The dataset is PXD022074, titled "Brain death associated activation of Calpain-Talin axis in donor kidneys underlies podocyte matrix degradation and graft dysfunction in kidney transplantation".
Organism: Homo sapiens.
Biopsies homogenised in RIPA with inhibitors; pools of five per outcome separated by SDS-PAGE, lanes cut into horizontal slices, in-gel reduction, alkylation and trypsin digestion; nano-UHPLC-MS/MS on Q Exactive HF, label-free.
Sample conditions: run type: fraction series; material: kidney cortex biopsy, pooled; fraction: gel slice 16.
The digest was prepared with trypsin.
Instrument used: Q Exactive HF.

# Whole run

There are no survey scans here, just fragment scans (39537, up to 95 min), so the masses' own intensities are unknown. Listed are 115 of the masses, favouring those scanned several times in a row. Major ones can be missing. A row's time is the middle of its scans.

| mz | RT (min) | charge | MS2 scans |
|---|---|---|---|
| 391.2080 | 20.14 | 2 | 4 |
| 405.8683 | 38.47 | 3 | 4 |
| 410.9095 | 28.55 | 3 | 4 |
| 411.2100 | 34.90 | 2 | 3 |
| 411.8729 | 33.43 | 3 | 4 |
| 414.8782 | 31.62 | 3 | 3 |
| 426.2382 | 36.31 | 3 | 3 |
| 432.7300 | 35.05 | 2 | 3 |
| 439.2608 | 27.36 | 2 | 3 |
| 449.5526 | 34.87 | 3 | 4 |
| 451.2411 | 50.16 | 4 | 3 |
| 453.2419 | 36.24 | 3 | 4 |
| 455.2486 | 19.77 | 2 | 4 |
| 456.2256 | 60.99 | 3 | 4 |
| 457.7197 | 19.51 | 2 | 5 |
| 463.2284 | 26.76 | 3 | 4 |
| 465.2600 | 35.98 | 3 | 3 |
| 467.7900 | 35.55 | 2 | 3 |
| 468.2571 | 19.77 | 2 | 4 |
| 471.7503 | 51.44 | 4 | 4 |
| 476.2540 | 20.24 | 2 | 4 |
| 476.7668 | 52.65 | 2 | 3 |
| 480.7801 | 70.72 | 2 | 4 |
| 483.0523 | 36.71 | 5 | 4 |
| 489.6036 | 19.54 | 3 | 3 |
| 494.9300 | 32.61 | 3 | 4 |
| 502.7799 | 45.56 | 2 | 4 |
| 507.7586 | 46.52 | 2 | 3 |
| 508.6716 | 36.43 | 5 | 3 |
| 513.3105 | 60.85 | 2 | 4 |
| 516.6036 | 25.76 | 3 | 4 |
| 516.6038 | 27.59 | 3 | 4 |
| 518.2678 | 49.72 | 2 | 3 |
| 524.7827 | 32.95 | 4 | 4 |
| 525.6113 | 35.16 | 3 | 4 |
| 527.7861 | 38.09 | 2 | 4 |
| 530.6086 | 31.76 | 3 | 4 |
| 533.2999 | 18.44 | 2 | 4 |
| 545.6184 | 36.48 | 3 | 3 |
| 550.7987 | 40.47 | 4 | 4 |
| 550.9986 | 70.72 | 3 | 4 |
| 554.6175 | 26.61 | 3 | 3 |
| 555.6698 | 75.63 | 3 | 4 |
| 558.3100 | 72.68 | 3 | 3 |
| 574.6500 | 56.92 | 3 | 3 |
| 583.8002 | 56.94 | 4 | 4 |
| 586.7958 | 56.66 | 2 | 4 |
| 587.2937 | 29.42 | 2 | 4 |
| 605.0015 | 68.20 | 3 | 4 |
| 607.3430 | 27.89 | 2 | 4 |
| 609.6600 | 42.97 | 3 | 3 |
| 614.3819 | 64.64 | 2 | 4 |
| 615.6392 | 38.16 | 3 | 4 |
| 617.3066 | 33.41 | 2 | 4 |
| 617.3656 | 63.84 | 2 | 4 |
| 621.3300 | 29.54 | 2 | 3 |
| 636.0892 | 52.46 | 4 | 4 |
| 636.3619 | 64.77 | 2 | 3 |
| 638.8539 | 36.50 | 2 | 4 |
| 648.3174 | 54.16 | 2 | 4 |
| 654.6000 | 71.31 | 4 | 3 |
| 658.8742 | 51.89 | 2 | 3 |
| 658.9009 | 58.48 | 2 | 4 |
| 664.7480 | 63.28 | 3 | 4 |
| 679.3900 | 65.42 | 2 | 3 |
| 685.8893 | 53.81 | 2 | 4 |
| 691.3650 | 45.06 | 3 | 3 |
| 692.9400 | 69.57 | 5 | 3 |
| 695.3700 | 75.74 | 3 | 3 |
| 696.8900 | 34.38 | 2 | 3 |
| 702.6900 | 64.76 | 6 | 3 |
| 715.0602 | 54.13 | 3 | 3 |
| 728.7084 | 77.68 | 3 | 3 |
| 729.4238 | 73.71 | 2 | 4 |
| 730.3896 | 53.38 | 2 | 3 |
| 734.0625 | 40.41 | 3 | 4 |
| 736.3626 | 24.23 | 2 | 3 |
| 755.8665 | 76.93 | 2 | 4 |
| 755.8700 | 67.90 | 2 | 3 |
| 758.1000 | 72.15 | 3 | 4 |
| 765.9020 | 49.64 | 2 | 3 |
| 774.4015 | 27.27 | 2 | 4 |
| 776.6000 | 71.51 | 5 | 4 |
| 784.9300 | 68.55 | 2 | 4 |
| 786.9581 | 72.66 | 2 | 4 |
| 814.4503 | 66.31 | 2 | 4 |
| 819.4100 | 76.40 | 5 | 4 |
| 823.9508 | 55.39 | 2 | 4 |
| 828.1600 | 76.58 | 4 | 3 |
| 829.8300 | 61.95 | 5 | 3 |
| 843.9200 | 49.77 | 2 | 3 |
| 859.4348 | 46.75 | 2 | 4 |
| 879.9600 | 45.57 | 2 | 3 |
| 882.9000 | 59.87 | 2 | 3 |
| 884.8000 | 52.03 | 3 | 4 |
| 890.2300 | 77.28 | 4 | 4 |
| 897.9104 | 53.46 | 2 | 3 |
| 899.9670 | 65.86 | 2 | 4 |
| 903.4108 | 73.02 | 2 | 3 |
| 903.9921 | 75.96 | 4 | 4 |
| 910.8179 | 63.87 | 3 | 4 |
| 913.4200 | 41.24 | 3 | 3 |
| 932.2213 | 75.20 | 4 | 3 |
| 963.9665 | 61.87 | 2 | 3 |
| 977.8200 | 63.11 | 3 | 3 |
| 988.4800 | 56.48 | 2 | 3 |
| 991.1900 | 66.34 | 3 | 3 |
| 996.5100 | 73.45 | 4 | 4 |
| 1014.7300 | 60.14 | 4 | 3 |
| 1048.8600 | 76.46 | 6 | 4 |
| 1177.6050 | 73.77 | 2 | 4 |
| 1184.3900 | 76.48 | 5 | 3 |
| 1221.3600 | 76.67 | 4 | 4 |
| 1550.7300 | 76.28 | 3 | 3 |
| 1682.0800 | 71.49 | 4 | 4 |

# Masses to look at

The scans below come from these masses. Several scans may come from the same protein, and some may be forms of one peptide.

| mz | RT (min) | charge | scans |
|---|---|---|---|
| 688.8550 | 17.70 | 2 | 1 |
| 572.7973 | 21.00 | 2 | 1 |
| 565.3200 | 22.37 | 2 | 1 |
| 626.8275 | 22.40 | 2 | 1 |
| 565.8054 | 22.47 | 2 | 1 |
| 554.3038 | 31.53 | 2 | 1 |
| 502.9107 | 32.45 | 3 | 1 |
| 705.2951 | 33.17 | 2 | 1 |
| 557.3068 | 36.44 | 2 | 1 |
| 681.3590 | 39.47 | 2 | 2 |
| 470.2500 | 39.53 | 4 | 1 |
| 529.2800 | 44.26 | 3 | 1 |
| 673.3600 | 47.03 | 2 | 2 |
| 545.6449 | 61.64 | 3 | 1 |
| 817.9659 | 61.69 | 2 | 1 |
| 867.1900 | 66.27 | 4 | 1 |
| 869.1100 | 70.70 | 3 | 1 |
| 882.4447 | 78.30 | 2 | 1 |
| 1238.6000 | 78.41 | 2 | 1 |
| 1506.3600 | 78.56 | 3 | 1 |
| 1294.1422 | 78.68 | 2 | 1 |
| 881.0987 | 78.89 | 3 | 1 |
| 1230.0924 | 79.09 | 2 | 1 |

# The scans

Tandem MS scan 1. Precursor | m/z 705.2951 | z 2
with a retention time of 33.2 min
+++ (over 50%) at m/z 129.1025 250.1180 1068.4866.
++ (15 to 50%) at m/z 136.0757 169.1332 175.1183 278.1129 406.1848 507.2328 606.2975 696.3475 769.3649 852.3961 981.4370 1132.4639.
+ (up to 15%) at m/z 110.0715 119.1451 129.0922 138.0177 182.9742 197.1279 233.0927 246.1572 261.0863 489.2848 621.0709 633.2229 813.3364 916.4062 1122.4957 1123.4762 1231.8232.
Annotated peaks:
y1 +R 175.1183
y2 +A 246.1572
y3 +C[Carbamidomethyl] 406.1848
y4 +T 507.2328
y5 +V 606.2975
y6 +Y 769.3649
y7 +M[Oxidation] 916.4062
y9 +SE 1132.4639
b2 +NY 278.1129
y7-CH4SO 852.3961
y8-CH4SO 981.4370
b2-NH3 261.0863
a2 250.1180
immonium Y 136.0757
Peptide matches:
#1 NYSEM[Oxidation]YVTC[Carbamidomethyl]AR, probability 99%
From: Regucalcin (RGN, Q15493)

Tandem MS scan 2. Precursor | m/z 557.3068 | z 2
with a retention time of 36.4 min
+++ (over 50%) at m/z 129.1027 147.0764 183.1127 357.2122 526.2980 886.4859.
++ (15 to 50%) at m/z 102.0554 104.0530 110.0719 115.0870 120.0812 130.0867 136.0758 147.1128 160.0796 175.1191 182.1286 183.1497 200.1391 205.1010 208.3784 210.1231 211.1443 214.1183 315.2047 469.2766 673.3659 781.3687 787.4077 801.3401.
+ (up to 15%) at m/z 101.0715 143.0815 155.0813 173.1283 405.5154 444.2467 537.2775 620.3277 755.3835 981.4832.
Annotated peaks:
y1 +K 147.1128
y3 +PA 315.2047
y5 +PG 469.2766
y6 +G 526.2980
y7 +F 673.3659
y8 +N 787.4077
y9 +V 886.4859
y1-H2O 129.1027
y1-NH3 130.0867
b2-H2O 210.1231
a1 101.0715
a2 200.1391
immonium F 120.0812
Peptide matches:
#1 QVVNFGPGPAK, probability 99%
From: Phosphoserine aminotransferase (PSAT1, Q9Y617)

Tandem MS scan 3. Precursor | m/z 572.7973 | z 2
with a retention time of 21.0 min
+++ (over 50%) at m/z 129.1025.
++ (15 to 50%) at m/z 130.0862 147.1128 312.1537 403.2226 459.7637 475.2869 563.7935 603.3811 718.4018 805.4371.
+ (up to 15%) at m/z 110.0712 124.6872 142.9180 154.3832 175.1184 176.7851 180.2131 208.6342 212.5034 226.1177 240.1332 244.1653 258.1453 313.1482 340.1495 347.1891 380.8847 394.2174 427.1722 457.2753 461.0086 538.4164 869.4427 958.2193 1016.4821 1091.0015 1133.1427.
Annotated peaks:
y1 +K 147.1128
y3 +AE 347.1891
y4 +K 475.2869
y5 +K 603.3811
y6 +D 718.4018
y7 +S 805.4371
y7^2+ 403.2226
y8^2+ +I 459.7637
b3 +[Gln->pyro-Glu]-QDI 340.1495
b8 869.4427
y1-H2O 129.1025
y1-NH3 130.0862
y2-H2O 258.1453
y4-H2O 457.2753
y7-H2O^2+ 394.2174
a3 312.1537
precursor-H2O^2+ 563.7935
Peptide matches:
#1 [Gln->pyro-Glu]-QDISDKKAEK, probability 99%
From: Calcium-binding protein 39 (CAB39, Q9Y376)

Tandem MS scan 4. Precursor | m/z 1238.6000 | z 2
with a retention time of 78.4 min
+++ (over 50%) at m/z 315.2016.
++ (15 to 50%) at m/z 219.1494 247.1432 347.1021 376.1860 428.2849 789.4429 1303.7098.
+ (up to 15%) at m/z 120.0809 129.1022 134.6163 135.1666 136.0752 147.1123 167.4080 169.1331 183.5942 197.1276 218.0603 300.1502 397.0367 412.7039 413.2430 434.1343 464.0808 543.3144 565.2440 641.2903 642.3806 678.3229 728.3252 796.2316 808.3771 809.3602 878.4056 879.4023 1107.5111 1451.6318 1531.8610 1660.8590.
Annotated peaks:
y1 +K 147.1123
y3 +PA 315.2016
y4 +I 428.2849
y5 +D 543.3144
y6 +V 642.3806
y7 +F 789.4429
y12 1303.7098
y14 +EV 1531.8610
y15 +E 1660.8590
b2 +C[Carbamidomethyl]G 218.0603
b3 +E 347.1021
b4 +S 434.1343
y1-H2O 129.1022
int(PV-CO) 169.1331
int(PV) 197.1276
int(FV-CO) 219.1494
int(FV) 247.1432
int(PVWEE) 641.2903
immonium F 120.0809
Peptide matches:
#1 C[Carbamidomethyl]GESPVWEEVSNSLLFVDIPAK, probability 90%
From: Regucalcin (RGN, Q15493)

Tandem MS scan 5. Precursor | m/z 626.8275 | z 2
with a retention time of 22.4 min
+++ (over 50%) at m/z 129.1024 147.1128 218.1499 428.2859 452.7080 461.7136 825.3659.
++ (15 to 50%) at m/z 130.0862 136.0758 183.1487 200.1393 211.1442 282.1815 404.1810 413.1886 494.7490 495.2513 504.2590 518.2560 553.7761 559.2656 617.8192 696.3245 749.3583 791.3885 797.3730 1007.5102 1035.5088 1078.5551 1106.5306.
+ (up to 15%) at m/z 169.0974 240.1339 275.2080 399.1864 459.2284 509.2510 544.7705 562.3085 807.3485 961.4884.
Annotated peaks:
y1 +K 147.1128
y2 +A 218.1499
y4 +PL 428.2859
y9^2+ 562.3085
b4 559.2656
b5 +H 696.3245
b6 +E 825.3659
b6^2+ 413.1886
b7^2+ +P 461.7136
b8 +L 1035.5088
b8^2+ 518.2560
b9 +A 1106.5306
b9^2+ 553.7761
y1-H2O 129.1024
y1-NH3 130.0862
y2-H2O 200.1393
b6-H2O 807.3485
b6-H2O^2+ 404.1810
b7-H2O^2+ 452.7080
b8-H2O^2+ 509.2510
b9-H2O^2+ 544.7705
a6 797.3730
a8 1007.5102
precursor-H2O^2+ 617.8192
int(PL-CO) 183.1487
int(PL) 211.1442
int(PLA) 282.1815
Peptide matches:
#1 EC[Carbamidomethyl]IRHEPLAK, probability 99%
From: Calcium-binding protein 39 (CAB39, Q9Y376) (or a close relative)

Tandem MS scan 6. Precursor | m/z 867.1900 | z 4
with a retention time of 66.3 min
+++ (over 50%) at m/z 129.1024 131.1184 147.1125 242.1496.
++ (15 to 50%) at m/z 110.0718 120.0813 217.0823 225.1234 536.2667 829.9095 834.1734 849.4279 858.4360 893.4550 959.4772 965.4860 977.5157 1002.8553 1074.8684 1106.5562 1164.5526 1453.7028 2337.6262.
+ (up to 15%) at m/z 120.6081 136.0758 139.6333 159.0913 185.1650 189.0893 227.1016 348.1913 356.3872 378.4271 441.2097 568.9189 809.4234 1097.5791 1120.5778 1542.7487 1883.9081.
Annotated peaks:
y1 +K 147.1125
y3 +SN 348.1913
y5 +TS 536.2667
y8 +AEI 849.4279
y9 +K 977.5157
y10 +E 1106.5562
y13 +AEF 1453.7028
y23^3+ 893.4550
y25^3+ +SE 965.4860
b2 +LQ 242.1496
b13 1542.7487
y1-H2O 129.1024
b2-NH3 225.1234
int(TD) 217.0823
immonium F 120.0813
Peptide matches:
#1 LQTDISELEN[Deamidated]RELLEQVAEFEKAEITSSNK via the M+1 peak, probability 65%
#2 LQTDISELENRELLEQVAEFEKAEITSSNK via the M+2 peak, probability 25%
From: Leucine zipper transcription factor-like protein 1 (LZTFL1, Q9NQ48)

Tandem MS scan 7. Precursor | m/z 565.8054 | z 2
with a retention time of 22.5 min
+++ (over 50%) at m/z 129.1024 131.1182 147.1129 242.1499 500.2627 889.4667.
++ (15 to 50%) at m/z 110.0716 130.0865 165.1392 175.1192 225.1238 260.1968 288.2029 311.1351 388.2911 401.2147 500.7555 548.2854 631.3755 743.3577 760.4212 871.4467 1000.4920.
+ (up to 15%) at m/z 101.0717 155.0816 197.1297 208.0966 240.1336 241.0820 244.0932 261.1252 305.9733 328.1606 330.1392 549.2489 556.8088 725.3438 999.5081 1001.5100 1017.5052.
Annotated peaks:
y1 +K 147.1129
y2 +L 260.1968
y3 +K 388.2911
y5 +NE 631.3755
y6 +E 760.4212
y7 +E 889.4667
b2 +LQ 242.1499
y1-H2O 129.1024
y1-NH3 130.0865
y7-H2O 871.4467
y8-H2O 999.5081
y8-NH3 1000.4920
y8-H2O^2+ 500.2627
y8-NH3^2+ 500.7555
b2-NH3 225.1238
int(EN) 244.0932
immonium Q 101.0717
Peptide matches:
#1 LQEENEKLK, probability 99%
From: Leucine zipper transcription factor-like protein 1 (LZTFL1, Q9NQ48)

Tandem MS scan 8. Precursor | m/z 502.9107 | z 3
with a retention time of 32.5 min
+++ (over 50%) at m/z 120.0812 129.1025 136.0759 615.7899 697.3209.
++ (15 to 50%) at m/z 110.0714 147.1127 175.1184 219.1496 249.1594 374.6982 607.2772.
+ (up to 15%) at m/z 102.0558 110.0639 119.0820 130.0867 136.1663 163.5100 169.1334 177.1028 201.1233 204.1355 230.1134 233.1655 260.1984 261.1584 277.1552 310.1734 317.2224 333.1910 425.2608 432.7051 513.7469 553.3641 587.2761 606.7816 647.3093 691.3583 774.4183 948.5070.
Annotated peaks:
y1 +R 175.1184
y4^2+ +C[Carbamidomethyl]KR 310.1734
y5^2+ +E 374.6982
y7^2+ +YD 513.7469
y8^2+ +F 587.2761
y9^2+ +G 615.7899
y10^2+ +Y 697.3209
b2 +IY 277.1552
y9-H2O^2+ 606.7816
y9-NH3^2+ 607.2772
a2 249.1594
immonium E 102.0558
immonium F 120.0812
immonium Y 136.0759
Peptide matches:
#1 IYGFYDEC[Carbamidomethyl]KRR, probability 99%
From: Serine/threonine-protein phosphatase PP1-beta catalytic subunit (PPP1CB, P62140) (or a close relative)

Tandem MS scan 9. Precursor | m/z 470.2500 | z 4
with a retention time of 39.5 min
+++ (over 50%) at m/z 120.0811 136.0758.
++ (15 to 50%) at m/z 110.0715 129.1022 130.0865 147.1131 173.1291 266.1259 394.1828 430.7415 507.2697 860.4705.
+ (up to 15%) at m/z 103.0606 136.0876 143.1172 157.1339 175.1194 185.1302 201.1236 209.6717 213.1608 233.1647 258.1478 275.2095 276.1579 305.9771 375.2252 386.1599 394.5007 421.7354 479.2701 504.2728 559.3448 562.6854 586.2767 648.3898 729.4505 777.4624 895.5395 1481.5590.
Annotated peaks:
y1 +K 147.1131
y2 +K 275.2095
y5 +HHV 648.3898
y7 +PD 860.4705
y7^2+ 430.7415
y8^2+ +F 504.2728
b2 +HQ 266.1259
b4 +GA 394.1828
b5 +L 507.2697
y1-H2O 129.1022
y1-NH3 130.0865
y7-H2O^2+ 421.7354
a5 479.2701
int(AL-CO) 157.1339
int(SL-CO) 173.1291
int(AL) 185.1302
int(SL) 201.1236
int(PDHHV) 586.2767
immonium H 110.0715
immonium F 120.0811
immonium Y 136.0758
Peptide matches:
#1 HQGALYSLFPDHHVKK via the M+1 peak, probability 99%
From: Regucalcin (RGN, Q15493)

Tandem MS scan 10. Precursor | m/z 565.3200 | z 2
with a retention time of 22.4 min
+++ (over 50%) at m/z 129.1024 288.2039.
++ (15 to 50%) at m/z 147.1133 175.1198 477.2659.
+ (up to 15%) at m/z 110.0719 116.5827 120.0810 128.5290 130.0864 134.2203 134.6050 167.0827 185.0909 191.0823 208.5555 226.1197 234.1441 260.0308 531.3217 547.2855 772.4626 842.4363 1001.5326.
Annotated peaks:
y1 +R 175.1198
y2 +L 288.2039
y4 +KD 531.3217
y6 +QI 772.4626
y8 +ND 1001.5326
b7 842.4363
b2-NH3 226.1197
Peptide matches:
#1 KNDQIKDLR, probability 99%
From: Leucine zipper transcription factor-like protein 1 (LZTFL1, Q9NQ48)

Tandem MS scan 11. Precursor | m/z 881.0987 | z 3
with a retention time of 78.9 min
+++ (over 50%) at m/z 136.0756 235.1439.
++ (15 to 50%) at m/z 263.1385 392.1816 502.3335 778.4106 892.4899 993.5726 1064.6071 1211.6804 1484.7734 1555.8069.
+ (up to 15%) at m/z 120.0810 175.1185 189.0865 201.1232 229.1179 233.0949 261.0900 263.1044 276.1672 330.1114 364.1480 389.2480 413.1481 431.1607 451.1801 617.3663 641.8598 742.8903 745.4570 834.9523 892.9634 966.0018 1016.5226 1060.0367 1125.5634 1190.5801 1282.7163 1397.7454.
Annotated peaks:
y1 +R 175.1185
y2 +T 276.1672
y3 +L 389.2480
y4 +L 502.3335
y5 +D 617.3663
y6 +K 745.4570
y8 +TF 993.5726
y9 +A 1064.6071
y10 +F 1211.6804
y11 +A 1282.7163
y11^2+ 641.8598
y12 +D 1397.7454
y13 +S 1484.7734
y13^2+ 742.8903
y14 +A 1555.8069
y14^2+ 778.4106
y15^2+ +I 834.9523
y17^2+ +FD 966.0018
y18^2+ +T 1016.5226
y19^2+ +S 1060.0367
y20^2+ +M 1125.5634
b2 +YV 263.1385
b3 +E 392.1816
a2 235.1439
int(ST) 189.0865
int(VE-CO) 201.1232
int(VE) 229.1179
int(EM-CO) 233.0949
int(EM) 261.0900
int(FD) 263.1044
int(TFD) 364.1480
int(STFD) 451.1801
immonium F 120.0810
immonium Y 136.0756
Peptide matches:
#1 YVEMSTFDIASDAFATFKDLLTR, probability 99%
From: Calcium-binding protein 39 (CAB39, Q9Y376)

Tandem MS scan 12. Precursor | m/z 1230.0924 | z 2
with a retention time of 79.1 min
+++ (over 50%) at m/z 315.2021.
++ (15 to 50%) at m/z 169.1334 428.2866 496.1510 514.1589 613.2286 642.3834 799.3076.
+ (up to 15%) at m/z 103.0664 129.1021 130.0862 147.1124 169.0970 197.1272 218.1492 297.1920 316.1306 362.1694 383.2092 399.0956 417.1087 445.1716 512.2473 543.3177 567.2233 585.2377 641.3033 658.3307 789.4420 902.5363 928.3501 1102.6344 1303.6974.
Against scan 4, the neutral mass is about 17.02 Da lighter. The peaks in common include that scan's y1, y3, y4, y5, y6 and y7. Moved by the same mass: scan 4's b4 to 417.1087.
Annotated peaks:
y1 +K 147.1124
y2 +A 218.1492
y3 +P 315.2021
y4 +I 428.2866
y5 +D 543.3177
y6 +V 642.3834
y7 +F 789.4420
y8 +L 902.5363
y10 +SL 1102.6344
b4 417.1087
b5 +P 514.1589
b6 +V 613.2286
b7 +W 799.3076
b8 +E 928.3501
y1-H2O 129.1021
y1-NH3 130.0862
y3-H2O 297.1920
b4-H2O 399.0956
b5-H2O 496.1510
a6 585.2377
int(PA) 169.0970
int(PV-CO) 169.1334
int(PV) 197.1272
int(WE) 316.1306
int(FVD) 362.1694
int(PVW) 383.2092
int(WEE) 445.1716
int(PVWE) 512.2473
Peptide matches:
#1 C[Pyro-carbamidomethyl]GESPVWEEVSNSLLFVDIPAK, probability 70%
From: Regucalcin (RGN, Q15493), if the peptide is right

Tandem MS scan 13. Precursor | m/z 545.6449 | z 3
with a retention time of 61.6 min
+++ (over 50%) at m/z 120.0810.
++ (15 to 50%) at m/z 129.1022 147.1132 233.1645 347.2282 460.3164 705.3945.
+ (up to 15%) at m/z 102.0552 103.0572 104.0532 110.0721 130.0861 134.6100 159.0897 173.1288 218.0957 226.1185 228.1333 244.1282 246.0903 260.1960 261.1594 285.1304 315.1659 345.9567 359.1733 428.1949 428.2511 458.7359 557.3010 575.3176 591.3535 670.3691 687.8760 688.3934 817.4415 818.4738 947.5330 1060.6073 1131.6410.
Annotated peaks:
y1 +K 147.1132
y2 +L 260.1960
y3 +S 347.2282
y4 +L 460.3164
y5 +M 591.3535
y6 +N 705.3945
y7 +L 818.4738
y8 +E 947.5330
y9 +L 1060.6073
y10 +A 1131.6410
y12^2+ +DK 687.8760
b2 +FL 261.1594
b5 +DKA 575.3176
b6 +L 688.3934
b7 +E 817.4415
y1-H2O 129.1022
y1-NH3 130.0861
b4-NH3^2+ 244.1282
b5-H2O 557.3010
a2 233.1645
int(NM-CO) 218.0957
int(LN) 228.1333
int(NM) 246.0903
int(DKA) 315.1659
int(LNM) 359.1733
int(LDKA) 428.2511
immonium E 102.0552
immonium M 104.0532
immonium F 120.0810
Peptide matches:
#1 FLDKALELNMLSLK, probability 99%
From: Phosphoserine aminotransferase (PSAT1, Q9Y617)

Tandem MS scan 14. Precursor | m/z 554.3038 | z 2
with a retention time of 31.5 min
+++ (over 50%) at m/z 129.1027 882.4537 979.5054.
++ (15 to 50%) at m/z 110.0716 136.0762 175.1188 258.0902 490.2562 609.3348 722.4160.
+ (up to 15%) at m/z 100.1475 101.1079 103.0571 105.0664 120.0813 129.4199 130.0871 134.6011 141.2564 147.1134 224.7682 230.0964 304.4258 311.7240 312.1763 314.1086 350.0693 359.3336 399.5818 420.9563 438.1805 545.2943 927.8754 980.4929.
Annotated peaks:
y1 +R 175.1188
y5 609.3348
y6 +I 722.4160
y7 +C[Carbamidomethyl] 882.4537
y8 +P 979.5054
y8^2+ 490.2562
a1 101.1079
precursor-H2O^2+ 545.2943
int(PC[Carbamidomethyl]-CO) 230.0964
int(PC[Carbamidomethyl]) 258.0902
immonium Y 136.0762
Peptide matches:
#1 KPC[Carbamidomethyl]ITYGLR, probability 99%
From: Cytosolic non-specific dipeptidase (CNDP2, Q96KP4)

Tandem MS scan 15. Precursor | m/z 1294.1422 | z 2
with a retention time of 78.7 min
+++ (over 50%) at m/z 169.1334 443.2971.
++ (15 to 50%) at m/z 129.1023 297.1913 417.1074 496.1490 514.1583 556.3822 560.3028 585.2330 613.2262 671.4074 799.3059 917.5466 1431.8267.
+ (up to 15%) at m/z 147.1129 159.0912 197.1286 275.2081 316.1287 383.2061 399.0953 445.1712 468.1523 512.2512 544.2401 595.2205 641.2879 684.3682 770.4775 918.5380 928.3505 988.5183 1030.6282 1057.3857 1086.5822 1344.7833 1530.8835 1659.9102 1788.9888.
Annotated peaks:
y1 +K 147.1129
y2 +K 275.2081
y4 +PA 443.2971
y5 +I 556.3822
y6 +D 671.4074
y7 +V 770.4775
y8 +F 917.5466
y9 +L 1030.6282
y12 +NSL 1344.7833
y13 +S 1431.8267
y14 +V 1530.8835
y15 +E 1659.9102
y16 +E 1788.9888
b4 417.1074
b5 +P 514.1583
b6 +V 613.2262
b7 +W 799.3059
b8 +E 928.3505
b9 +E 1057.3857
y1-H2O 129.1023
b4-H2O 399.0953
b5-H2O 496.1490
b6-H2O 595.2205
a6 585.2330
int(PV-CO) 169.1334
int(PV) 197.1286
int(PAK) 297.1913
int(WE) 316.1287
int(PVW) 383.2061
int(WEE) 445.1712
int(PVWE) 512.2512
int(VWEE) 544.2401
int(PVWEE) 641.2879
immonium W 159.0912
Peptide matches:
#1 C[Pyro-carbamidomethyl]GESPVWEEVSNSLLFVDIPAKK, probability 70%
From: Regucalcin (RGN, Q15493), if the peptide is right

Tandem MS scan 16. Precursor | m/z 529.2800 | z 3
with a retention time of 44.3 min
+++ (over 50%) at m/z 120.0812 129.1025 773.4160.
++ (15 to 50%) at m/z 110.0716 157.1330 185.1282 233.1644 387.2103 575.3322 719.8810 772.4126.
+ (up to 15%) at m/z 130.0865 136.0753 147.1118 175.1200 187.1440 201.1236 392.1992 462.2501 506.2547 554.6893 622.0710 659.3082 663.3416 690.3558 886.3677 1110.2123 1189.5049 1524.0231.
Annotated peaks:
y1 +R 175.1200
y3 +IC[Propionamide] 462.2501
y4 +L 575.3322
y5 +D 690.3558
y10^2+ 663.3416
y11^2+ +L 719.8810
b6^2+ 392.1992
b8^2+ +LD 506.2547
a2 233.1644
immonium H 110.0716
immonium F 120.0812
Peptide matches:
#1 FLNRHDLDLIC[Propionamide]R, probability 75%
From: Serine/threonine-protein phosphatase PP1-beta catalytic subunit (PPP1CB, P62140), if the peptide is right

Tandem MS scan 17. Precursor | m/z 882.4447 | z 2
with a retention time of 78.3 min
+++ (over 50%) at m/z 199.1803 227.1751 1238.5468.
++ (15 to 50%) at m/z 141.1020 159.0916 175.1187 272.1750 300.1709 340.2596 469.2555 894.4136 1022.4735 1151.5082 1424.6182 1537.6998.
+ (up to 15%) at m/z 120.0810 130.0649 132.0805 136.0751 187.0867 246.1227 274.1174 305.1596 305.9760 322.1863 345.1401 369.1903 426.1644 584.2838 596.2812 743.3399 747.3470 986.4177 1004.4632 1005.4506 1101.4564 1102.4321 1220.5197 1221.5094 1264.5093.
Annotated peaks:
y1 +R 175.1187
y2 +F 322.1863
y3 +F 469.2555
y4 +D 584.2838
y5 +Y 747.3470
y6 +F 894.4136
y7 +Q 1022.4735
y8 +E 1151.5082
y9 +S 1238.5468
y10 +W 1424.6182
y11 +L 1537.6998
b2 +II 227.1751
b3 +L 340.2596
y2-NH3 305.1596
y7-H2O 1004.4632
y7-NH3 1005.4506
y9-NH3 1221.5094
a2 199.1803
int(WS-CO) 246.1227
int(LW-CO) 272.1750
int(WS) 274.1174
int(LW) 300.1709
int(SEQ) 345.1401
int(FYD) 426.1644
immonium F 120.0810
immonium Y 136.0751
immonium W 159.0916
Peptide matches:
#1 IILWSEQFYDFFR, probability 99%
From: Calcium-binding protein 39 (CAB39, Q9Y376)

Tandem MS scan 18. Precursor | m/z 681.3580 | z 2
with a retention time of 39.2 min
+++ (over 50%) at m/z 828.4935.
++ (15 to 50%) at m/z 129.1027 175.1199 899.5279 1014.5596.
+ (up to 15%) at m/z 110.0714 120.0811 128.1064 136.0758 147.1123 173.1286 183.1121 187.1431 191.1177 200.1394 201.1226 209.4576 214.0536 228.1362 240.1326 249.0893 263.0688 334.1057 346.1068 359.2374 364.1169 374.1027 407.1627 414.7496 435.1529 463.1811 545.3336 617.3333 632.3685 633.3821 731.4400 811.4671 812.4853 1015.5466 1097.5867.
Annotated peaks:
y1 +R 175.1199
y3 +AL 359.2374
y5 +SV 545.3336
y6 +S 632.3685
y7 +V 731.4400
y8 +P 828.4935
y8^2+ 414.7496
y9 +A 899.5279
y10 +D 1014.5596
b2 +VT 201.1226
b4 +M[Oxidation]D 463.1811
y8-NH3 811.4671
y11-CH4SO 1097.5867
b2-H2O 183.1121
a2 173.1286
int(TM[Oxidation]) 249.0893
int(M[Oxidation]D) 263.0688
int(M[Oxidation]DA) 334.1057
int(TM[Oxidation]D-H2O) 346.1068
int(TM[Oxidation]D) 364.1169
int(TM[Oxidation]DA) 435.1529
Peptide matches:
#1 VTM[Oxidation]DAPVSSVALR, probability 99%
From: Regucalcin (RGN, Q15493)

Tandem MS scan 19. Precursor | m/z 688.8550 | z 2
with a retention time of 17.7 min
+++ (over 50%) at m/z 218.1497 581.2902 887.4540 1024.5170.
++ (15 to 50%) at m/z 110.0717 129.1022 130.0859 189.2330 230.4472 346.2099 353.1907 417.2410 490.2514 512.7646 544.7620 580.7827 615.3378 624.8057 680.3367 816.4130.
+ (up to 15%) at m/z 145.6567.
Annotated peaks:
y2 +AK 218.1497
y4 +GA 346.2099
y5 +A 417.2410
y7 +PT 615.3378
y9 +NS 816.4130
y10 +A 887.4540
y11 +H 1024.5170
y11^2+ 512.7646
y12^2+ +H 581.2902
y13^2+ +S 624.8057
b3 +KSH 353.1907
b4 +H 490.2514
b11^2+ 544.7620
y1-H2O 129.1022
y1-NH3 130.0859
precursor-NH3^2+ 680.3367
immonium H 110.0717
Peptide matches:
#1 KSHHANSPTAGAAK, probability 99%
From: Microtubule-associated protein RP/EB family member 2 (MAPRE2, Q15555)

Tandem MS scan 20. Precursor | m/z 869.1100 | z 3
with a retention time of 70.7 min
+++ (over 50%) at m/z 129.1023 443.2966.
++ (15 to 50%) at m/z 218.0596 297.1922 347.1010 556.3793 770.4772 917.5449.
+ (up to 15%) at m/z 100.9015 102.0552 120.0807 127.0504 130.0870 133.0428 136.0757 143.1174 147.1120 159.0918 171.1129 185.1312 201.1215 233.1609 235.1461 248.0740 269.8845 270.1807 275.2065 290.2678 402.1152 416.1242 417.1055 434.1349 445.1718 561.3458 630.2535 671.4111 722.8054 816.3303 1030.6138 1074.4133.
Annotated peaks:
y1 +K 147.1120
y2 +K 275.2065
y4 +PA 443.2966
y5 +I 556.3793
y6 +D 671.4111
y7 +V 770.4772
y8 +F 917.5449
y9 +L 1030.6138
b2 +C[Carbamidomethyl]G 218.0596
b3 +E 347.1010
b4 +S 434.1349
b6 +PV 630.2535
b7 +W 816.3303
b9 +EE 1074.4133
y1-H2O 129.1023
y1-NH3 130.0870
y5-NH3^2+ 270.1807
b4-H2O 416.1242
a1 133.0428
int(SL) 201.1215
int(PAK) 297.1922
int(WEE) 445.1718
immonium E 102.0552
immonium F 120.0807
immonium W 159.0918
Peptide matches:
#1 C[Carbamidomethyl]GESPVWEEVSNSLLFVDIPAKK via the M+1 peak, probability 95%
From: Regucalcin (RGN, Q15493)

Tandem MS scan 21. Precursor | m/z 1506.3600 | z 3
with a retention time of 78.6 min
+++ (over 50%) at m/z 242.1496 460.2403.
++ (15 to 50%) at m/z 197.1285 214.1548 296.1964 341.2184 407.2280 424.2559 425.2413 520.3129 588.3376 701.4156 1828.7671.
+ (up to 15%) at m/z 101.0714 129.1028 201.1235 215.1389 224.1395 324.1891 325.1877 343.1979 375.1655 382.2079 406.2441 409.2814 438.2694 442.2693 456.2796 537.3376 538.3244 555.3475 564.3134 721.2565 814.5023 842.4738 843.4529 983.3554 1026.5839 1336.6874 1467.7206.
Annotated peaks:
y4 460.2403
y5 +K 588.3376
y6 +L 701.4156
y7 +I 814.5023
y11 1336.6874
y12 +M 1467.7206
y32^2+ 1828.7671
b2 +QL 242.1496
b3 +V 341.2184
b4 +T 442.2693
b5 +L 555.3475
y1-H2O 129.1028
b2-H2O 224.1395
b3-NH3 324.1891
b4-H2O 424.2559
b4-NH3 425.2413
b5-H2O 537.3376
b5-NH3 538.3244
b8-H2O 842.4738
b8-NH3 843.4529
a1 101.0714
a2 214.1548
int(TL-H2O) 197.1285
int(VT) 201.1235
int(TL) 215.1389
Peptide matches:
#1 QLVTLFSAPN[Deamidated]YC[Carbamidomethyl]GEFDNAGGMMSVDETLMC[Carbamidomethyl]SFQILKPSEK via the M+1 peak, probability 35%
#2 QLVTLFSAPNYC[Carbamidomethyl]GEFDN[Deamidated]AGGMMSVDETLMC[Carbamidomethyl]SFQILKPSEK via the M+1 peak, probability 35%
#3 QLVTLFSAPNYC[Carbamidomethyl]GEFDNAGGMMSVDETLMC[Carbamidomethyl]SFQILKPSEK via the M+2 peak, probability 15%
From: Serine/threonine-protein phosphatase PP1-beta catalytic subunit (PPP1CB, P62140)

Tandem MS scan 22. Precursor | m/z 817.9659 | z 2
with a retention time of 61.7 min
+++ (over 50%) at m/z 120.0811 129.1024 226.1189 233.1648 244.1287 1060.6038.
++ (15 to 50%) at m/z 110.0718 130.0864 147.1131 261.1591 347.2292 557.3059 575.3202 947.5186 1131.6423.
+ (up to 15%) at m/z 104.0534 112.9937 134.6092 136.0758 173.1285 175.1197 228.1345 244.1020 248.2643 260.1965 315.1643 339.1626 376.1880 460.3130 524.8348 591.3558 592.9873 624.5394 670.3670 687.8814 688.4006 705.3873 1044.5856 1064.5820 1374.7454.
Same neutral mass as scan 13, in a different charge state and at about the same time. Recurring here: scan 13's y3, y4, y5, y6, y8, y9, y10 and y12^2+.
Annotated peaks:
y1 +K 147.1131
y2 +L 260.1965
y3 +S 347.2292
y4 +L 460.3130
y5 +M 591.3558
y6 +N 705.3873
y8 +EL 947.5186
y9 +L 1060.6038
y10 +A 1131.6423
y12 +DK 1374.7454
y12^2+ 687.8814
b2 +FL 261.1591
b3 +D 376.1880
b5 +KA 575.3202
b6 +L 688.4006
b9 +ELN 1044.5856
y1-H2O 129.1024
y1-NH3 130.0864
b5-H2O 557.3059
a2 233.1648
int(LN) 228.1345
int(DK) 244.1287
int(DKA) 315.1643
immonium M 104.0534
immonium F 120.0811
Peptide matches:
#1 FLDKALELNMLSLK, probability 99%
From: Phosphoserine aminotransferase (PSAT1, Q9Y617)

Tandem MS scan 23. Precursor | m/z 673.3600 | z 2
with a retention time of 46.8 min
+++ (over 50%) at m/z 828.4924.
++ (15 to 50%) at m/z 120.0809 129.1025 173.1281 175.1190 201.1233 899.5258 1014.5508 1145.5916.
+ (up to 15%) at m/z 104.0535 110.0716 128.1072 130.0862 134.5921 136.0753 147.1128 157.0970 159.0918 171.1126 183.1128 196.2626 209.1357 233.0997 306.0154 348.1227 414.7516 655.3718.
Compared with scan 18, the neutral mass is about 16.00 Da lighter. Shared peaks include that scan's b2, y1, y8, y8^2+, y9 and y10.
Annotated peaks:
y1 +R 175.1190
y8 828.4924
y8^2+ 414.7516
y9 +A 899.5258
y10 +D 1014.5508
y11 +M 1145.5916
b2 +VT 201.1233
b2-H2O 183.1128
a2 173.1281
int(VA) 171.1126
int(TMD) 348.1227
immonium M 104.0535
Peptide matches:
#1 VTMDAPVSSVALR, probability 90%
From: Regucalcin (RGN, Q15493)

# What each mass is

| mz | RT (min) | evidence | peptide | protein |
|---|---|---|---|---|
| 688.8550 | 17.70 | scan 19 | KSHHANSPTAGAAK | MAPRE2 |
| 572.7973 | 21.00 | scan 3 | [Gln->pyro-Glu]-QDISDKKAEK | CAB39 |
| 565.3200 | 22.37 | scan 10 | KNDQIKDLR | LZTFL1 |
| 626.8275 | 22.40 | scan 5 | EC[Carbamidomethyl]IRHEPLAK | CAB39 (or a close relative) |
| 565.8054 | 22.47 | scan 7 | LQEENEKLK | LZTFL1 |
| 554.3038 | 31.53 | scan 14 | KPC[Carbamidomethyl]ITYGLR | CNDP2 |
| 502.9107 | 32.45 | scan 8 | IYGFYDEC[Carbamidomethyl]KRR | PPP1CB (or a close relative) |
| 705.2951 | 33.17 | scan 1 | NYSEM[Oxidation]YVTC[Carbamidomethyl]AR | RGN |
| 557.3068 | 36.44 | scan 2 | QVVNFGPGPAK | PSAT1 |
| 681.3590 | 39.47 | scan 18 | VTM[Oxidation]DAPVSSVALR | RGN |
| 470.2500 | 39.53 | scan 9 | HQGALYSLFPDHHVKK via the M+1 peak | RGN |
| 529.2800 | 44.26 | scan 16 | FLNRHDLDLIC[Propionamide]R (uncertain) | PPP1CB, if the peptide is right |
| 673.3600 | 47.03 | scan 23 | VTMDAPVSSVALR | RGN |
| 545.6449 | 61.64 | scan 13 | FLDKALELNMLSLK | PSAT1 |
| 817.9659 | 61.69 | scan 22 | FLDKALELNMLSLK | PSAT1 |
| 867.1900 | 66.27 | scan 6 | LQTDISELEN[Deamidated]RELLEQVAEFEKAEITSSNK via the M+1 peak (uncertain) | LZTFL1 |
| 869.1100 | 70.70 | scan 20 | C[Carbamidomethyl]GESPVWEEVSNSLLFVDIPAKK via the M+1 peak | RGN |
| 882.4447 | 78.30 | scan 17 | IILWSEQFYDFFR | CAB39 |
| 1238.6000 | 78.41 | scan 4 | C[Carbamidomethyl]GESPVWEEVSNSLLFVDIPAK | RGN |
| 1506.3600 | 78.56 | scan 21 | QLVTLFSAPN[Deamidated]YC[Carbamidomethyl]GEFDNAGGMMSVDETLMC[Carbamidomethyl]SFQILKPSEK via the M+1 peak (uncertain) | PPP1CB |
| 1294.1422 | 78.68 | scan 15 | C[Pyro-carbamidomethyl]GESPVWEEVSNSLLFVDIPAKK (uncertain) | RGN, if the peptide is right |
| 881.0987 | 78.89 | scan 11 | YVEMSTFDIASDAFATFKDLLTR | CAB39 |
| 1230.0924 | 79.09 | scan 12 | C[Pyro-carbamidomethyl]GESPVWEEVSNSLLFVDIPAK (uncertain) | RGN, if the peptide is right |

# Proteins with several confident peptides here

- Scans 1, 4, 9, 18, 20 and 23: 5 peptides of Regucalcin (RGN, Q15493). These scans cover residues 16-38, 52-64, 130-145 and 254-264 of its 299 residues. Scans 12 and 15 may belong here too.
- Scans 2, 13 and 22: 2 peptides of Phosphoserine aminotransferase (PSAT1, Q9Y617). These scans cover residues 6-16 and 320-333 of its 370 residues.
- Scans 3, 5, 11 and 17: 4 peptides of Calcium-binding protein 39 (CAB39, Q9Y376). These scans cover residues 29-38 and 149-194 of its 341 residues. 1 of the peptides could also come from a close relative.
- Scans 6, 7 and 10: 3 peptides of Leucine zipper transcription factor-like protein 1 (LZTFL1, Q9NQ48). These scans cover residues 98-127, 157-165 and 281-289 of its 299 residues.
- Scans 8 and 21: 2 peptides of Serine/threonine-protein phosphatase PP1-beta catalytic subunit (PPP1CB, P62140). These scans cover residues 132-142 and 261-300 of its 327 residues. 1 of the peptides could also come from a close relative. Scan 16 may belong here too.